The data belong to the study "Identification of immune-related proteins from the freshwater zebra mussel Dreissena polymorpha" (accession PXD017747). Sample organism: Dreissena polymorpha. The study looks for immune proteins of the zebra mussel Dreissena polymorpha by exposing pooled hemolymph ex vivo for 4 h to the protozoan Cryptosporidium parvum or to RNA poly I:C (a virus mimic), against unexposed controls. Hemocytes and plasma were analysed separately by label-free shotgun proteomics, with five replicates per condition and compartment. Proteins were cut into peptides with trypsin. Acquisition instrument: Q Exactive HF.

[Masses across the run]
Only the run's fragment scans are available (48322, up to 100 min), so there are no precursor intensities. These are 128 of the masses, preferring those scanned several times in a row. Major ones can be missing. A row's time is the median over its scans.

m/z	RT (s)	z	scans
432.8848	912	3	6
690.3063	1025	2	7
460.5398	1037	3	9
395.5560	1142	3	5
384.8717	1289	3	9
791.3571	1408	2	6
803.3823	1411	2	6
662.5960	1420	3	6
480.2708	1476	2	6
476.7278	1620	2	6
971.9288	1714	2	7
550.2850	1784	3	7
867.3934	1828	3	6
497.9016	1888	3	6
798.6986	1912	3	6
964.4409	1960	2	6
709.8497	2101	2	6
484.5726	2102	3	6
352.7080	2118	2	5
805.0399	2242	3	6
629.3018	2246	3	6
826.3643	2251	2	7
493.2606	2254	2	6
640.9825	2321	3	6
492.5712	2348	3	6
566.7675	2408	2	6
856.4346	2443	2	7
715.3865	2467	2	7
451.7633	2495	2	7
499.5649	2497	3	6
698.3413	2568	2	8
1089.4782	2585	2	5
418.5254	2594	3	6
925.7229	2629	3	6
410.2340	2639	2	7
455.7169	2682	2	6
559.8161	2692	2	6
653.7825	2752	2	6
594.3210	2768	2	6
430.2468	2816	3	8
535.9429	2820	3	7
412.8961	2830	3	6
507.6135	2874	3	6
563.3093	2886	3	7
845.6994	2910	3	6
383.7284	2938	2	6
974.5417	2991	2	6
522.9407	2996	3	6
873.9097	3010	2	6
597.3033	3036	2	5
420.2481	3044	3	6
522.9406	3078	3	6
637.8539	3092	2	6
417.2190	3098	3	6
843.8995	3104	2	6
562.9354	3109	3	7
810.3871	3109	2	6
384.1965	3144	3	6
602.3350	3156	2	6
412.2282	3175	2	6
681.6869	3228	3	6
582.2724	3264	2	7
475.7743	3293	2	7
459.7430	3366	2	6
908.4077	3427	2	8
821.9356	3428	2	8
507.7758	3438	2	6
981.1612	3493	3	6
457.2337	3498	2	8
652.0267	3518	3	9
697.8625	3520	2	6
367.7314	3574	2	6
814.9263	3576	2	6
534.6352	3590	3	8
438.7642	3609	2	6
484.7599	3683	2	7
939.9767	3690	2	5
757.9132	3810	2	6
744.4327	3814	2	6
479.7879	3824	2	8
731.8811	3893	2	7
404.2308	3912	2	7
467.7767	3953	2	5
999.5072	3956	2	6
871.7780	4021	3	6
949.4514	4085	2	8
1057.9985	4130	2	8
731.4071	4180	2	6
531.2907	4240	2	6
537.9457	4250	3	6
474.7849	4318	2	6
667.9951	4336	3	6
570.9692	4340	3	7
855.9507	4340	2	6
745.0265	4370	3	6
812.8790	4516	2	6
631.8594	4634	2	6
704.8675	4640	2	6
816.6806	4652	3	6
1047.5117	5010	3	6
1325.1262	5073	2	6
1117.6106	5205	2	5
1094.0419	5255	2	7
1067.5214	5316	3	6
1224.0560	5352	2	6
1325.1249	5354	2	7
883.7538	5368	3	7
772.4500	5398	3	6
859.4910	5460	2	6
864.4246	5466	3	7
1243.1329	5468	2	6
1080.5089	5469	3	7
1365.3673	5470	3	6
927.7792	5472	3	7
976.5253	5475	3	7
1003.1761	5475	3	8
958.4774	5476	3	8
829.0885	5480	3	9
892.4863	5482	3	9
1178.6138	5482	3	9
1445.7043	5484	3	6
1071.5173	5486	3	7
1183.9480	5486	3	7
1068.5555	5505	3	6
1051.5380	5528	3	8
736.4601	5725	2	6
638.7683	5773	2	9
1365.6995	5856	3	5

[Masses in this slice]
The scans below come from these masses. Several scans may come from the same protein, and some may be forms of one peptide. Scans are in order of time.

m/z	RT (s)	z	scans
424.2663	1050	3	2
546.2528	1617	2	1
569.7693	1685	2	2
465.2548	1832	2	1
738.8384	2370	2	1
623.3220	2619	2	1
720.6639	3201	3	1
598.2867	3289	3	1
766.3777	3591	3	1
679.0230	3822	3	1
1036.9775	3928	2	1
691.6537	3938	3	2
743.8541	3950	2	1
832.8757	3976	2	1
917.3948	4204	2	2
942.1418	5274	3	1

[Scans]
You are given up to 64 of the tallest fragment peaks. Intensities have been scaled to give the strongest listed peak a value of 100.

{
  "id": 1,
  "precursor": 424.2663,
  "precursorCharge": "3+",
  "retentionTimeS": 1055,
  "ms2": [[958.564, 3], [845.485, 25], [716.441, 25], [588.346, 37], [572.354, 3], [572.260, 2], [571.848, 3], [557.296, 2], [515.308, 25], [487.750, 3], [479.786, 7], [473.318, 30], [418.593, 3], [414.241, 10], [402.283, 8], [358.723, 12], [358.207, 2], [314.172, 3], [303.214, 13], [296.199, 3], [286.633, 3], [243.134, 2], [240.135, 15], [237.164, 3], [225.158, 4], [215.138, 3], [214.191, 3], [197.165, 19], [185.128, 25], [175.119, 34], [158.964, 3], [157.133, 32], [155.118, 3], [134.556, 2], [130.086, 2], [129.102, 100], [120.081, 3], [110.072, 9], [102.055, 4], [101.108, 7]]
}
Fragment assignments: 175.12 (y1 +R); 303.21 (y2 +K); 716.44 (y6); 358.72 (y6²⁺); 958.56 (y8 +EL); 479.79 (y8²⁺); 515.31 (y9²⁺ +A); 571.85 (y10²⁺ +I); 225.16 (b2-NH3); 296.20 (b3-NH3); 101.11 (a1); 214.19 (a2); 418.59 (parent-NH3³⁺); 314.17 (internal-IAE); 102.06 (imm(E)); 572.35 (y10²⁺ isotope)
Putative peptide: KIAELLNVSKR [0.95]
Protein: Integrase core domain-containing protein (DPMN_132542, A0A9D4JD72)

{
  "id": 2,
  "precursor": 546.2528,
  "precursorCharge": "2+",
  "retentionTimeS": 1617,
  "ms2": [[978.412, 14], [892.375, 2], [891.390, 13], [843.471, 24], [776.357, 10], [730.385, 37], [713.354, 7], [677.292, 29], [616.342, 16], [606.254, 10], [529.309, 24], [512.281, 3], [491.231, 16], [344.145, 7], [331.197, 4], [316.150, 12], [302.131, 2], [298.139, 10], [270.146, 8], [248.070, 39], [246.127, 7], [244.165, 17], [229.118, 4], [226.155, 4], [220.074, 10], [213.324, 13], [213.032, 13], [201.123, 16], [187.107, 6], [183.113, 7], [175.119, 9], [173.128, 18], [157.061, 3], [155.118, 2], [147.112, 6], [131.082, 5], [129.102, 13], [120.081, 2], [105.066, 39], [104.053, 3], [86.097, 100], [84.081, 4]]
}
Fragment assignments: 147.11 (y1 +K); 244.17 (y2 +P); 331.20 (y3 +S); 491.23 (y4 +C[+57.0215]); 606.25 (y5 +N[+0.9840]); 677.29 (y6 +A); 776.36 (y7 +V); 891.39 (y8 +D); 978.41 (y9 +S); 201.12 (b2 +LS); 316.15 (b3 +D); 129.10 (y1-H2O); 226.16 (y2-H2O); 183.11 (b2-H2O); 298.14 (b3-H2O); 173.13 (a2); 220.07 (internal-C[+57.0215]S-CO); 248.07 (internal-C[+57.0215]S); 84.08 (imm(K-NH3)); 86.10 (imm(L/I))
Putative peptide: LSDVAN[+0.9840]C[+57.0215]SPK [0.99]
Protein: Uncharacterized protein (DPMN_172585, A0A9D4E3Y1)

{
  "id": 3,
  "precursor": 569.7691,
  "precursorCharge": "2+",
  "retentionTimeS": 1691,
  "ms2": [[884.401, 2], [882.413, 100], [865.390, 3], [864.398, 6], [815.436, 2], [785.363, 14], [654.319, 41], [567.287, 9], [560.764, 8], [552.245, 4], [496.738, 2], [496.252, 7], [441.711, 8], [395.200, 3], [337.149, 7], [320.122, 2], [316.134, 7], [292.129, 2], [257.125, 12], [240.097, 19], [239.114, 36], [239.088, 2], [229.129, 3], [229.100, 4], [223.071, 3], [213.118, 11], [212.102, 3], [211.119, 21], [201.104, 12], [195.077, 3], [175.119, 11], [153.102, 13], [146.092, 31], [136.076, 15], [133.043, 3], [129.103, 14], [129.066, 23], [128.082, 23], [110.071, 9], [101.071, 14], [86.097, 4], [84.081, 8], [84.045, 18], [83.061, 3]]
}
Fragment assignments: -
Putative peptide: no confident match

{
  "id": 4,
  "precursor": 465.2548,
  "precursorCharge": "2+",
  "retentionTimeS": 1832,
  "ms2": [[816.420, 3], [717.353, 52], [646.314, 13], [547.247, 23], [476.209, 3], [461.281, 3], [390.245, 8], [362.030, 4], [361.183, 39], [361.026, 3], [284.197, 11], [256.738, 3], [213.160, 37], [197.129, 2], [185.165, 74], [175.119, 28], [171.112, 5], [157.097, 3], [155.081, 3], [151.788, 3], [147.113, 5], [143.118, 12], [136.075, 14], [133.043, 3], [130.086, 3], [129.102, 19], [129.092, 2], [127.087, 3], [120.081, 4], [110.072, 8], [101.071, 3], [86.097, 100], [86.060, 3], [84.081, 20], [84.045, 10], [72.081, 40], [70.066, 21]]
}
Fragment assignments: 175.12 (y1 +R); 361.18 (y3 +GE); 476.21 (y4 +D); 547.25 (y5 +A); 646.31 (y6 +V); 717.35 (y7 +A); 816.42 (y8 +V); 213.16 (b2 +LV); 284.20 (b3 +A); 185.17 (a2); 143.12 (internal-VA-CO); 171.11 (internal-VA); 72.08 (imm(V)); 84.05 (imm(E-H2O)); 86.10 (imm(L/I))
Putative peptide: LVAVADGER [0.99]
Protein: Laminin G domain-containing protein (DPMN_064740, A0A9D4CDQ0)

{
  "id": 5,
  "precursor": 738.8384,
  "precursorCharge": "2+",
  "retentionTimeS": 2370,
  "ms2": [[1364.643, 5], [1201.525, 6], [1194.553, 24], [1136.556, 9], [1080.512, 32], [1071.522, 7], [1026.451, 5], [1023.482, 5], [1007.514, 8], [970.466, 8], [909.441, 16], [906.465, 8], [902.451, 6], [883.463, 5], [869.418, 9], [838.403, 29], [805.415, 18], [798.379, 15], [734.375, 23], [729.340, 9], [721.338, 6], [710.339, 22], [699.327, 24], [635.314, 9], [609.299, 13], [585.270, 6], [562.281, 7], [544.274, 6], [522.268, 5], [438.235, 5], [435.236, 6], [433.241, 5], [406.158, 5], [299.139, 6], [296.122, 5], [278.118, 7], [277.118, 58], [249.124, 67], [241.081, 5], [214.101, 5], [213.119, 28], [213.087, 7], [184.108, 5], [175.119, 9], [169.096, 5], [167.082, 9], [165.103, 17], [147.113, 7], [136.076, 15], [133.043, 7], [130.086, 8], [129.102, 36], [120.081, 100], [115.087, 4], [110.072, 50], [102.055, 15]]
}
Fragment assignments: 147.11 (y1 +K); 438.24 (y4 +AGY); 585.27 (y5 +M[+15.9949]); 798.38 (y7 +VN); 869.42 (y8 +A); 970.47 (y9 +T); 1071.52 (y10 +T); 277.12 (b2 +FE); 406.16 (b3 +E); 129.10 (y1-H2O); 130.09 (y1-NH3); 635.31 (y6-CH4SO); 805.42 (y8-CH4SO); 906.47 (y9-CH4SO); 1007.51 (y10-CH4SO); 1136.56 (y11-CH4SO); 249.12 (a2); 102.06 (imm(E)); 120.08 (imm(F)); 136.08 (imm(Y))
Putative peptide: FEETTAVNM[+15.9949]AGYK [0.99]
Protein: Sushi domain-containing protein (DPMN_063350, A0A9D4CB96)
Likely co-fragmented peptide: IGINGNAQTSSPYR [z=2] - 175.12 (y1); 435.24 (y3); 522.27 (y4); 609.30 (y5); 838.40 (y7); 909.44 (y8); 1023.48 (y9); 1080.51 (y10); 1194.55 (y11)

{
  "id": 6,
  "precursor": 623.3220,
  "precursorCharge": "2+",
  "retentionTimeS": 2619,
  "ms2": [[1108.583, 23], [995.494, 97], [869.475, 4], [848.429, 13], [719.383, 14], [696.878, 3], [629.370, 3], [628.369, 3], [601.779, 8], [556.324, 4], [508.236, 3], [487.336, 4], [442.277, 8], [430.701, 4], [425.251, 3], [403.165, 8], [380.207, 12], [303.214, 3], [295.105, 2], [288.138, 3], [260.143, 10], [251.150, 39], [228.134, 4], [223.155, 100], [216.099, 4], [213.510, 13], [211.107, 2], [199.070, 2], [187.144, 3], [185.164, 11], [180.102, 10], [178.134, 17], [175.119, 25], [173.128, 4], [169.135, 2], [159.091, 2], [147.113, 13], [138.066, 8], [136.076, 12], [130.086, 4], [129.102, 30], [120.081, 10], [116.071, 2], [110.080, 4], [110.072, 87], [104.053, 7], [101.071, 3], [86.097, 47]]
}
Fragment assignments: 175.12 (y1 +R); 442.28 (y4 +PAV); 556.32 (y5 +N); 719.38 (y6 +Y); 848.43 (y7 +E); 995.49 (y8 +F); 1108.58 (y9 +I); 251.15 (b2 +HI); 425.25 (y4-NH3); 380.21 (b3-H2O); 223.16 (a2); 86.10 (imm(L/I)); 110.07 (imm(H)); 120.08 (imm(F)); 136.08 (imm(Y))
Putative peptide: HIFEYNPAVR [0.99]
Protein: Glutathione synthetase (DPMN_140667, A0A9D4G854)

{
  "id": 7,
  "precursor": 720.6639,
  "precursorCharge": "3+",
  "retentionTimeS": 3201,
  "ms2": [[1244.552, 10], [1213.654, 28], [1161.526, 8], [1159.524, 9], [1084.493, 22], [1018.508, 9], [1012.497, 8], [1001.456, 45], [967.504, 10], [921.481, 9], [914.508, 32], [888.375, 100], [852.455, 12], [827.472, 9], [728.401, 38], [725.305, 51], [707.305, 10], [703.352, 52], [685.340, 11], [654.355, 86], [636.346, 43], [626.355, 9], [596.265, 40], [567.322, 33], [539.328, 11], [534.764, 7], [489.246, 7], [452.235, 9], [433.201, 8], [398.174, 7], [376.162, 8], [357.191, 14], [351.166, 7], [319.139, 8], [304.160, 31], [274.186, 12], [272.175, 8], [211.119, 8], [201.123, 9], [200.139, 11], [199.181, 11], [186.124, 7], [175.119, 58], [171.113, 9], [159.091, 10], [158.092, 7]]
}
Fragment assignments: 175.12 (y1 +R); 304.16 (y2 +E); 433.20 (y3 +E); 596.27 (y4 +Y); 725.31 (y5 +E); 888.38 (y6 +Y); 1001.46 (y7 +L); 357.19 (b3 +ARE); 567.32 (b5 +PL); 654.36 (b6 +S); 852.46 (b8 +PT); 1012.50 (b9 +C[+57.0215]); 1159.52 (b10 +M[+15.9949]); 158.09 (y1-NH3); 707.31 (y5-H2O); 1084.49 (y8-CH4SO); 211.12 (b2-NH3); 636.35 (b6-H2O); 539.33 (a5); 201.12 (internal-LS)
Putative peptide: AREPLSPTC[+57.0215]M[+15.9949]LYEYEER [0.99]
Protein: C1q domain-containing protein (DPMN_133673, A0A9D4JB81)

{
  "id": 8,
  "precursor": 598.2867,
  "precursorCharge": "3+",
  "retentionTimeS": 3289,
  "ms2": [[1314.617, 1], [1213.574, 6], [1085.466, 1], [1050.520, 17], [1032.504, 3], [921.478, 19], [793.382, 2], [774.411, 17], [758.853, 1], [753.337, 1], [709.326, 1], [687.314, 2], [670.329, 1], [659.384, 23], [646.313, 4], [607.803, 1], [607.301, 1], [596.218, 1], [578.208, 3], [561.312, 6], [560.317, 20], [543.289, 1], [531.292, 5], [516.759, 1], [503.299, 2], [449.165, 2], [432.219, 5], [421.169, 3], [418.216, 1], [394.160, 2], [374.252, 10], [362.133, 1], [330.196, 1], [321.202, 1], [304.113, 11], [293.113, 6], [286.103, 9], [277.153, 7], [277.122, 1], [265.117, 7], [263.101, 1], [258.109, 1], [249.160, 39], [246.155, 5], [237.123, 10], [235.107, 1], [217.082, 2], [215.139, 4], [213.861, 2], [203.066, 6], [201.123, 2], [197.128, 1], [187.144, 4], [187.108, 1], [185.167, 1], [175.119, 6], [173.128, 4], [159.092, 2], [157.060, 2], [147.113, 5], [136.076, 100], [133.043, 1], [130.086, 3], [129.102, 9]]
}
Fragment assignments: 147.11 (y1 +K); 374.25 (y3 +AR); 503.30 (y4 +E); 560.32 (y5 +G); 659.38 (y6 +V); 330.20 (y6²⁺); 774.41 (y7 +D); 921.48 (y8 +F); 1050.52 (y9 +E); 1213.57 (y10 +Y); 607.30 (y10²⁺); 1314.62 (y11 +T); 758.85 (y13²⁺ +SD); 277.15 (b2 +YL); 129.10 (y1-H2O); 130.09 (y1-NH3); 543.29 (y5-NH3); 1032.50 (y9-H2O); 516.76 (y9-H2O²⁺); 249.16 (a2); 173.13 (internal-LS-CO); 201.12 (internal-LS); 203.07 (internal-SD); 217.08 (internal-DT); 235.11 (internal-FD-CO); 237.12 (internal-TY-CO); 258.11 (internal-GEA); 263.10 (internal-FD); 265.12 (internal-TY); 286.10 (internal-SDT-H2O); 293.11 (internal-YE); 304.11 (internal-SDT); 394.16 (internal-TYE); 136.08 (imm(Y)); 607.80 (y10²⁺ isotope)
Putative peptide: YLSDTYEFDVGEARK [0.99]
Protein: Tr-type G domain-containing protein (DPMN_107685, A0A9D4K7C8)

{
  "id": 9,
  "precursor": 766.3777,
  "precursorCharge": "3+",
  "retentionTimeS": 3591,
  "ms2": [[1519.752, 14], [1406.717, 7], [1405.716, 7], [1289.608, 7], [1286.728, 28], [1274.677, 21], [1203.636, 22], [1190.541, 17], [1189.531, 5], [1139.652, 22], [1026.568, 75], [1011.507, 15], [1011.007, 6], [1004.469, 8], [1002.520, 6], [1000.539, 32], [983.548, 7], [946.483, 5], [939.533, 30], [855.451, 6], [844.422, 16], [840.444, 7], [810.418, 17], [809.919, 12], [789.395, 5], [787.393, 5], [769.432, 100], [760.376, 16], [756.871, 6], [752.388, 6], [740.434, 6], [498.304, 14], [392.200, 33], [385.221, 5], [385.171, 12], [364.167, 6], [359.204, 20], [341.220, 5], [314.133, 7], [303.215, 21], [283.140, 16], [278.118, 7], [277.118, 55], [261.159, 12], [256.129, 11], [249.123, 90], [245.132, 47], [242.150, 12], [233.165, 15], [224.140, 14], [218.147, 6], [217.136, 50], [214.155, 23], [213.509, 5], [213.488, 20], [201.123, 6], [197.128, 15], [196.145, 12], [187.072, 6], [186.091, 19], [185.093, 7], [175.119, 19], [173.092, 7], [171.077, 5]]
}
Fragment assignments: 498.30 (y4); 740.43 (y6 +LE); 855.45 (y7 +D); 983.55 (y8 +K); 1203.64 (y10 +GY); 1274.68 (y11 +A); 1405.72 (y12 +M); 1519.75 (y13 +N); 760.38 (y13²⁺); 809.92 (y14²⁺ +V); 946.48 (y17²⁺ +TTA); 1011.01 (y18²⁺ +E); 277.12 (b2 +FE); 249.12 (a2); 810.42 (y14²⁺ isotope); 1406.72 (y12 isotope)
Putative peptide: FEETTAVNMAGYKDLETHLK [0.99]
Protein: Sushi domain-containing protein (DPMN_063350, A0A9D4CB96)
Likely co-fragmented peptide: MIFISGIPNAKPSR [z=2] - 175.12 (y1); 245.13 (b2); 359.20 (y3); 392.20 (b3); 769.43 (y7); 939.53 (y9); 1026.57 (y10); 1139.65 (y11); 1286.73 (y12)

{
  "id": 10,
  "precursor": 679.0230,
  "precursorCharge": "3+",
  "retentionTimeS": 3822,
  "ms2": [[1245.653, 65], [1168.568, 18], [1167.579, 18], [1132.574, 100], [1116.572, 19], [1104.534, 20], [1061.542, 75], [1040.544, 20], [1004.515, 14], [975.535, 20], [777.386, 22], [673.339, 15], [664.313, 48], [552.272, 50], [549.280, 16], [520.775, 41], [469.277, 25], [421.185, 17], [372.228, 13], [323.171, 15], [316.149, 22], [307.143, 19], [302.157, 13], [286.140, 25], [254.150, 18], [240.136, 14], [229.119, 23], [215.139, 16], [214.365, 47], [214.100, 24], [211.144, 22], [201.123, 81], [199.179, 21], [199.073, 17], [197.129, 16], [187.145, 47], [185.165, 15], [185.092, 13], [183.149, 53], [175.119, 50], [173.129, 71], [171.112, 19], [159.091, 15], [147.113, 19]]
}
Fragment assignments: 147.11 (y1 +K); 307.14 (y2 +C[+57.0215]); 421.19 (y3 +N); 549.28 (y4 +K); 777.39 (y6 +LD); 1004.52 (y8 +NL); 1061.54 (y9 +G); 1132.57 (y10 +A); 1245.65 (y11 +L); 201.12 (b2 +IS); 316.15 (b3 +D); 173.13 (a2); 187.15 (internal-TL-CO); 197.13 (internal-TL-H2O); 215.14 (internal-TL); 229.12 (internal-LD)
Putative peptide: ISDTTGTLLAGNLLDKNC[+57.0215]K as its M+1 isotope [0.99]
Protein: Phosphotransferase (DPMN_052038, A0A9D4CK52)

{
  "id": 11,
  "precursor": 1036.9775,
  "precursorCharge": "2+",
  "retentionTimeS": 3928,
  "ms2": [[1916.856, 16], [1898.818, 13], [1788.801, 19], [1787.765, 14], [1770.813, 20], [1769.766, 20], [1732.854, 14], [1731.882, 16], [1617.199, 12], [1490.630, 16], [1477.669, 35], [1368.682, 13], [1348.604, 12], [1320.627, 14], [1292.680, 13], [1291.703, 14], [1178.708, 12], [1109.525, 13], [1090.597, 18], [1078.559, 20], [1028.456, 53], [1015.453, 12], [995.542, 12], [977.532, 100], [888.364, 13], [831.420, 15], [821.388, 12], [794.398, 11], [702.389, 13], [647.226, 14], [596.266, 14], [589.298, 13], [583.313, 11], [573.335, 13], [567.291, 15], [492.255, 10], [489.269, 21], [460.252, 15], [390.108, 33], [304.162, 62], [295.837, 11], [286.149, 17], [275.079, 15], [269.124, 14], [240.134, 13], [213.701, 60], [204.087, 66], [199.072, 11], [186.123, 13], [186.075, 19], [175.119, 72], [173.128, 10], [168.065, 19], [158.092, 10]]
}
Relative to scan 7, the neutral mass is about 87.03 Da lighter. The peaks in common include that scan's y1, y2, y4 and y6.
Fragment assignments: 175.12 (y1 +R); 304.16 (y2 +E); 596.27 (y4 +YE); 888.36 (y6 +YE); 1490.63 (y11); 1787.77 (y14 +PLS); 1916.86 (y15 +E); 286.15 (b2 +RE); 583.31 (b5 +PLS); 1348.60 (b11); 1477.67 (b12 +E); 1769.77 (b14 +YE); 1898.82 (b15 +E); 158.09 (y1-NH3); 269.12 (b2-NH3); 1028.46 (parent-NH3²⁺)
Putative peptide: REPLSPTC[+57.0215]MLYEYEER [0.85]
Protein: C1q domain-containing protein (DPMN_133673, A0A9D4JB81)

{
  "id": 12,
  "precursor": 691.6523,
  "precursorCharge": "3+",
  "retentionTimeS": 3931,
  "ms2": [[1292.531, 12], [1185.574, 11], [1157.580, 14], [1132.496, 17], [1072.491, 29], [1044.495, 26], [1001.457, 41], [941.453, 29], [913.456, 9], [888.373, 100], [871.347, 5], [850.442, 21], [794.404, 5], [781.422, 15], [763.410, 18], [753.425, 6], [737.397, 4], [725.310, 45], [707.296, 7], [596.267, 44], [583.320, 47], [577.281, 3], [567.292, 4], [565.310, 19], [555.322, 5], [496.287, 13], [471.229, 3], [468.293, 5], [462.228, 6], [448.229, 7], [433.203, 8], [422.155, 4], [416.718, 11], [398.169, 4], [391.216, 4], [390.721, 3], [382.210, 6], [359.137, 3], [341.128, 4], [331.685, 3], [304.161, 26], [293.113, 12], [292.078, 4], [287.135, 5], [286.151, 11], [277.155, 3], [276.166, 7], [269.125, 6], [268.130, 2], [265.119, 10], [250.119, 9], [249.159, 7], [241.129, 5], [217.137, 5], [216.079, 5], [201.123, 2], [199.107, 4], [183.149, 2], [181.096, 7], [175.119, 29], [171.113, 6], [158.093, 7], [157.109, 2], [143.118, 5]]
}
Same neutral mass as scan 11, in a different charge state and at about the same time. Shared peaks include that scan's b2, b5, y1, y2, y4 and y6.
Fragment assignments: 175.12 (y1 +R); 304.16 (y2 +E); 433.20 (y3 +E); 596.27 (y4 +Y); 725.31 (y5 +E); 888.37 (y6 +Y); 1001.46 (y7 +L); 1132.50 (y8 +M); 1292.53 (y9 +C[+57.0215]); 286.15 (b2 +RE); 496.29 (b4 +PL); 583.32 (b5 +S); 781.42 (b7 +PT); 391.22 (b7²⁺); 941.45 (b8 +C[+57.0215]); 471.23 (b8²⁺); 1072.49 (b9 +M); 1185.57 (b10 +L); 157.11 (y1-H2O); 158.09 (y1-NH3); 287.14 (y2-NH3); 707.30 (y5-H2O); 871.35 (y6-NH3); 269.13 (b2-NH3); 565.31 (b5-H2O); 331.69 (b6-H2O²⁺); 763.41 (b7-H2O); 382.21 (b7-H2O²⁺); 462.23 (b8-H2O²⁺); 468.29 (a4); 555.32 (a5); 753.43 (a7); 913.46 (a8); 1044.50 (a9); 1157.58 (a10); 171.11 (internal-PT-CO); 181.10 (internal-PT-H2O); 199.11 (internal-PT); 201.12 (internal-LS); 249.16 (internal-LY-CO); 265.12 (internal-YE-CO); 277.16 (internal-LY); 292.08 (internal-C[+57.0215]M); 293.11 (internal-YE); 341.13 (internal-PTC[+57.0215]-H2O); 359.14 (internal-PTC[+57.0215]); 422.16 (internal-EYE)
Putative peptide: REPLSPTC[+57.0215]MLYEYEER [0.99]
Protein: C1q domain-containing protein (DPMN_133673, A0A9D4JB81)

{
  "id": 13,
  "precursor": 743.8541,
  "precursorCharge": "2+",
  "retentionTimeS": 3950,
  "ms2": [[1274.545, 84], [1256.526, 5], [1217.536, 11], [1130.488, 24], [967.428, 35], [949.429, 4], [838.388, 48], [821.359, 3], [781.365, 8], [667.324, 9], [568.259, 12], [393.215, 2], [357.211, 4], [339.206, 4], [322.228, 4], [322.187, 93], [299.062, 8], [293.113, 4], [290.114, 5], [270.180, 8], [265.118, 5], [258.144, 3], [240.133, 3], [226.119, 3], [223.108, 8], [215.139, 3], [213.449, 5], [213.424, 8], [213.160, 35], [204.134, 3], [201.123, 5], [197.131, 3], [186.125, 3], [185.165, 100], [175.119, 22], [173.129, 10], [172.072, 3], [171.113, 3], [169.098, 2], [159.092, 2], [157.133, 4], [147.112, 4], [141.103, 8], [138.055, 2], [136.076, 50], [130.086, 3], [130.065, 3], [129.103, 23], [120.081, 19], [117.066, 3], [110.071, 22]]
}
Fragment assignments: 175.12 (y1 +R); 322.19 (y2 +F); 568.26 (y4 +MD); 667.32 (y5 +V); 781.37 (y6 +N); 838.39 (y7 +G); 967.43 (y8 +E); 1130.49 (y9 +Y); 1217.54 (y10 +S); 1274.55 (y11 +G); 213.16 (b2 +VI); 270.18 (b3 +G); 357.21 (b4 +S); 821.36 (y7-NH3); 949.43 (y8-H2O); 1256.53 (y11-H2O); 339.21 (b4-H2O); 185.17 (a2); 171.11 (internal-IG); 172.07 (internal-GN); 240.13 (internal-IGS-H2O); 258.14 (internal-IGS); 265.12 (internal-YE-CO); 293.11 (internal-YE); 120.08 (imm(F)); 136.08 (imm(Y))
Putative peptide: VIGSYEGNVMDFR [0.99]
Protein: Laminin G domain-containing protein (DPMN_064740, A0A9D4CDQ0)

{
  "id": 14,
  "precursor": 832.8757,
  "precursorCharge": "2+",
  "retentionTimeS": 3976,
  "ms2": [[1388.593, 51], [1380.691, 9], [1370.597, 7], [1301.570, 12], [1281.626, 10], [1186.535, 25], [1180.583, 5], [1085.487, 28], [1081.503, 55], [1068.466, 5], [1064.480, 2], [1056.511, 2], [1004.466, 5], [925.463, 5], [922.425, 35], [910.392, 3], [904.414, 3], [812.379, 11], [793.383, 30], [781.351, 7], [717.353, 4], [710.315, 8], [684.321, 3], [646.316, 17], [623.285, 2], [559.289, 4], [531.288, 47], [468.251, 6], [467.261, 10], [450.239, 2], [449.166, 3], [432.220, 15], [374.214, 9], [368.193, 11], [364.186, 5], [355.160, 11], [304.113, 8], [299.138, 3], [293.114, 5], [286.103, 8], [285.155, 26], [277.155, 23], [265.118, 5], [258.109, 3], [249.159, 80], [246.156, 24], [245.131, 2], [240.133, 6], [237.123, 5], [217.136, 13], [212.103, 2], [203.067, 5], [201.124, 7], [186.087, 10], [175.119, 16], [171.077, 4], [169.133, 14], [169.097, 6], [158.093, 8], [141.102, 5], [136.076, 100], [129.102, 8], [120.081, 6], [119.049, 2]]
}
Against scan 8, the neutral mass is about 128.10 Da lighter. Recurring here: that scan's b2. Moved by the same mass: scan 8's y3 to 246.16 (y2 here), y5 to 432.22 (y4 here), y6 to 531.29 (y5 here), y7 to 646.32 (y6 here), y8 to 793.38 (y7 here).
Fragment assignments: 175.12 (y1 +R); 246.16 (y2 +A); 432.22 (y4 +GE); 531.29 (y5 +V); 646.32 (y6 +D); 793.38 (y7 +F); 922.43 (y8 +E); 1085.49 (y9 +Y); 1186.54 (y10 +T); 1301.57 (y11 +D); 1388.59 (y12 +S); 277.16 (b2 +YL); 364.19 (b3 +S); 158.09 (y1-NH3); 904.41 (y8-H2O); 1068.47 (y9-NH3); 249.16 (a2); 201.12 (internal-LS); 203.07 (internal-SD); 237.12 (internal-TY-CO); 258.11 (internal-GEA); 265.12 (internal-TY); 286.10 (internal-SDT-H2O); 293.11 (internal-YE); 304.11 (internal-SDT); 120.08 (imm(F)); 136.08 (imm(Y))
Putative peptide: YLSDTYEFDVGEAR [0.99]
Protein: Tr-type G domain-containing protein (DPMN_107685, A0A9D4K7C8)
Likely co-fragmented peptide: NAVVTVPAYFNDAQR [z=2] - 186.09 (b2); 285.16 (b3); 374.21 (y3); 1081.50 (y9); 1281.63 (y11); 1380.69 (y12)

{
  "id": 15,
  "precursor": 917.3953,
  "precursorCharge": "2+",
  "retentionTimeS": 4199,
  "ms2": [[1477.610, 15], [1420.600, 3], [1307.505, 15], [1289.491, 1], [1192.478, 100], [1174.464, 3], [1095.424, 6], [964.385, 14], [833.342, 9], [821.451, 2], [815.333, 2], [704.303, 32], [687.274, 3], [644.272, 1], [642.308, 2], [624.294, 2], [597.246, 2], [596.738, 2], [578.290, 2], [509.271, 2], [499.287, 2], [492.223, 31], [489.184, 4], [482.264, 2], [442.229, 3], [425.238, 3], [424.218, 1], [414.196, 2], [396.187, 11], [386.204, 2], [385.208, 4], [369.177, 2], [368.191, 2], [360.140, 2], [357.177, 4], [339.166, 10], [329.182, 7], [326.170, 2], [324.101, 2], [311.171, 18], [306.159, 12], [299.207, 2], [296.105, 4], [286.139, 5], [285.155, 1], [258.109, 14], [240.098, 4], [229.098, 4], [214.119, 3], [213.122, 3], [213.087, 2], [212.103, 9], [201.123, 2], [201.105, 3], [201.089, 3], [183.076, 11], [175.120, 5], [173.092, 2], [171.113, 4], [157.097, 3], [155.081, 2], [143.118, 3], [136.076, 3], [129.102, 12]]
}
Fragment assignments: -
Putative peptide: unknown

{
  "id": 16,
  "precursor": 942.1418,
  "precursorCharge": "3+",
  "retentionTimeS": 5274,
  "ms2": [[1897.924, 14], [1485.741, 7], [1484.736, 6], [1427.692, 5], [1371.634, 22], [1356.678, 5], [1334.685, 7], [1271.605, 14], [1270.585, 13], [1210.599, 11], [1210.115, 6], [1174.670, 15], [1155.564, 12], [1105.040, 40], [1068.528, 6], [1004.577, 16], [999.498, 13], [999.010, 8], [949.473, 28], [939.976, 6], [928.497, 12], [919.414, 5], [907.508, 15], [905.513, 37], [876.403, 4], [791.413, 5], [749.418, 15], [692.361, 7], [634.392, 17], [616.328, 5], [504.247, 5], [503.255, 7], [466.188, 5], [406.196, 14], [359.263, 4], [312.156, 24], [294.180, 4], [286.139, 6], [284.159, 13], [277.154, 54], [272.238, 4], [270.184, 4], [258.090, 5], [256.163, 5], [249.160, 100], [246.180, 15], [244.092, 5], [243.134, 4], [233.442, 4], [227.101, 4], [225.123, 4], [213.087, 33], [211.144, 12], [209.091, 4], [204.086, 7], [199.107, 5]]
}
Fragment assignments: -
Putative peptide: no reliable match

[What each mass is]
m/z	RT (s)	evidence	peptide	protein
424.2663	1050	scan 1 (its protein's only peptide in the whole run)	KIAELLNVSKR	Integrase core domain-containing protein (A0A9D4JD72) (rests on one peptide)
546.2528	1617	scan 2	LSDVAN[+0.9840]C[+57.0215]SPK	Uncharacterized protein (A0A9D4E3Y1)
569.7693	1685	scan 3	not assigned	-
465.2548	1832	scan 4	LVAVADGER	Laminin G domain-containing protein (A0A9D4CDQ0)
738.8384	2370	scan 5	FEETTAVNM[+15.9949]AGYK	Sushi domain-containing protein (A0A9D4CB96)
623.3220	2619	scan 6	HIFEYNPAVR	Glutathione synthetase (A0A9D4G854)
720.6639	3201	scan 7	AREPLSPTC[+57.0215]M[+15.9949]LYEYEER	C1q domain-containing protein (A0A9D4JB81)
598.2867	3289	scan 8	YLSDTYEFDVGEARK	Tr-type G domain-containing protein (A0A9D4K7C8)
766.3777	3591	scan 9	FEETTAVNMAGYKDLETHLK	Sushi domain-containing protein (A0A9D4CB96)
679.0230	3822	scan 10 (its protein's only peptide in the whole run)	ISDTTGTLLAGNLLDKNC[+57.0215]K as its M+1 isotope	Phosphotransferase (A0A9D4CK52) (rests on one peptide)
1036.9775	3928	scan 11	REPLSPTC[+57.0215]MLYEYEER	C1q domain-containing protein (A0A9D4JB81)
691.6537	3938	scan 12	REPLSPTC[+57.0215]MLYEYEER	C1q domain-containing protein (A0A9D4JB81)
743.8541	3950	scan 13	VIGSYEGNVMDFR	Laminin G domain-containing protein (A0A9D4CDQ0)
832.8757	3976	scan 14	YLSDTYEFDVGEAR	Tr-type G domain-containing protein (A0A9D4K7C8)
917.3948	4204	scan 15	not assigned	-
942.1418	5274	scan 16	not assigned	-

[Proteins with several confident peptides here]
- Scans 4 and 13: 2 peptides of Laminin G domain-containing protein (DPMN_064740, A0A9D4CDQ0). These scans cover residues 137-145 and 169-181 of its 211 residues.
- Scans 5 and 9: 2 peptides of Sushi domain-containing protein (DPMN_063350, A0A9D4CB96). These scans cover residues 261-280 of its 553 residues.
- Scans 7, 11 and 12: 2 peptides of C1q domain-containing protein (DPMN_133673, A0A9D4JB81). These scans cover residues 20-36 of its 290 residues.
- Scans 8 and 14: 2 peptides of Tr-type G domain-containing protein (DPMN_107685, A0A9D4K7C8). These scans cover residues 628-642 of its 689 residues.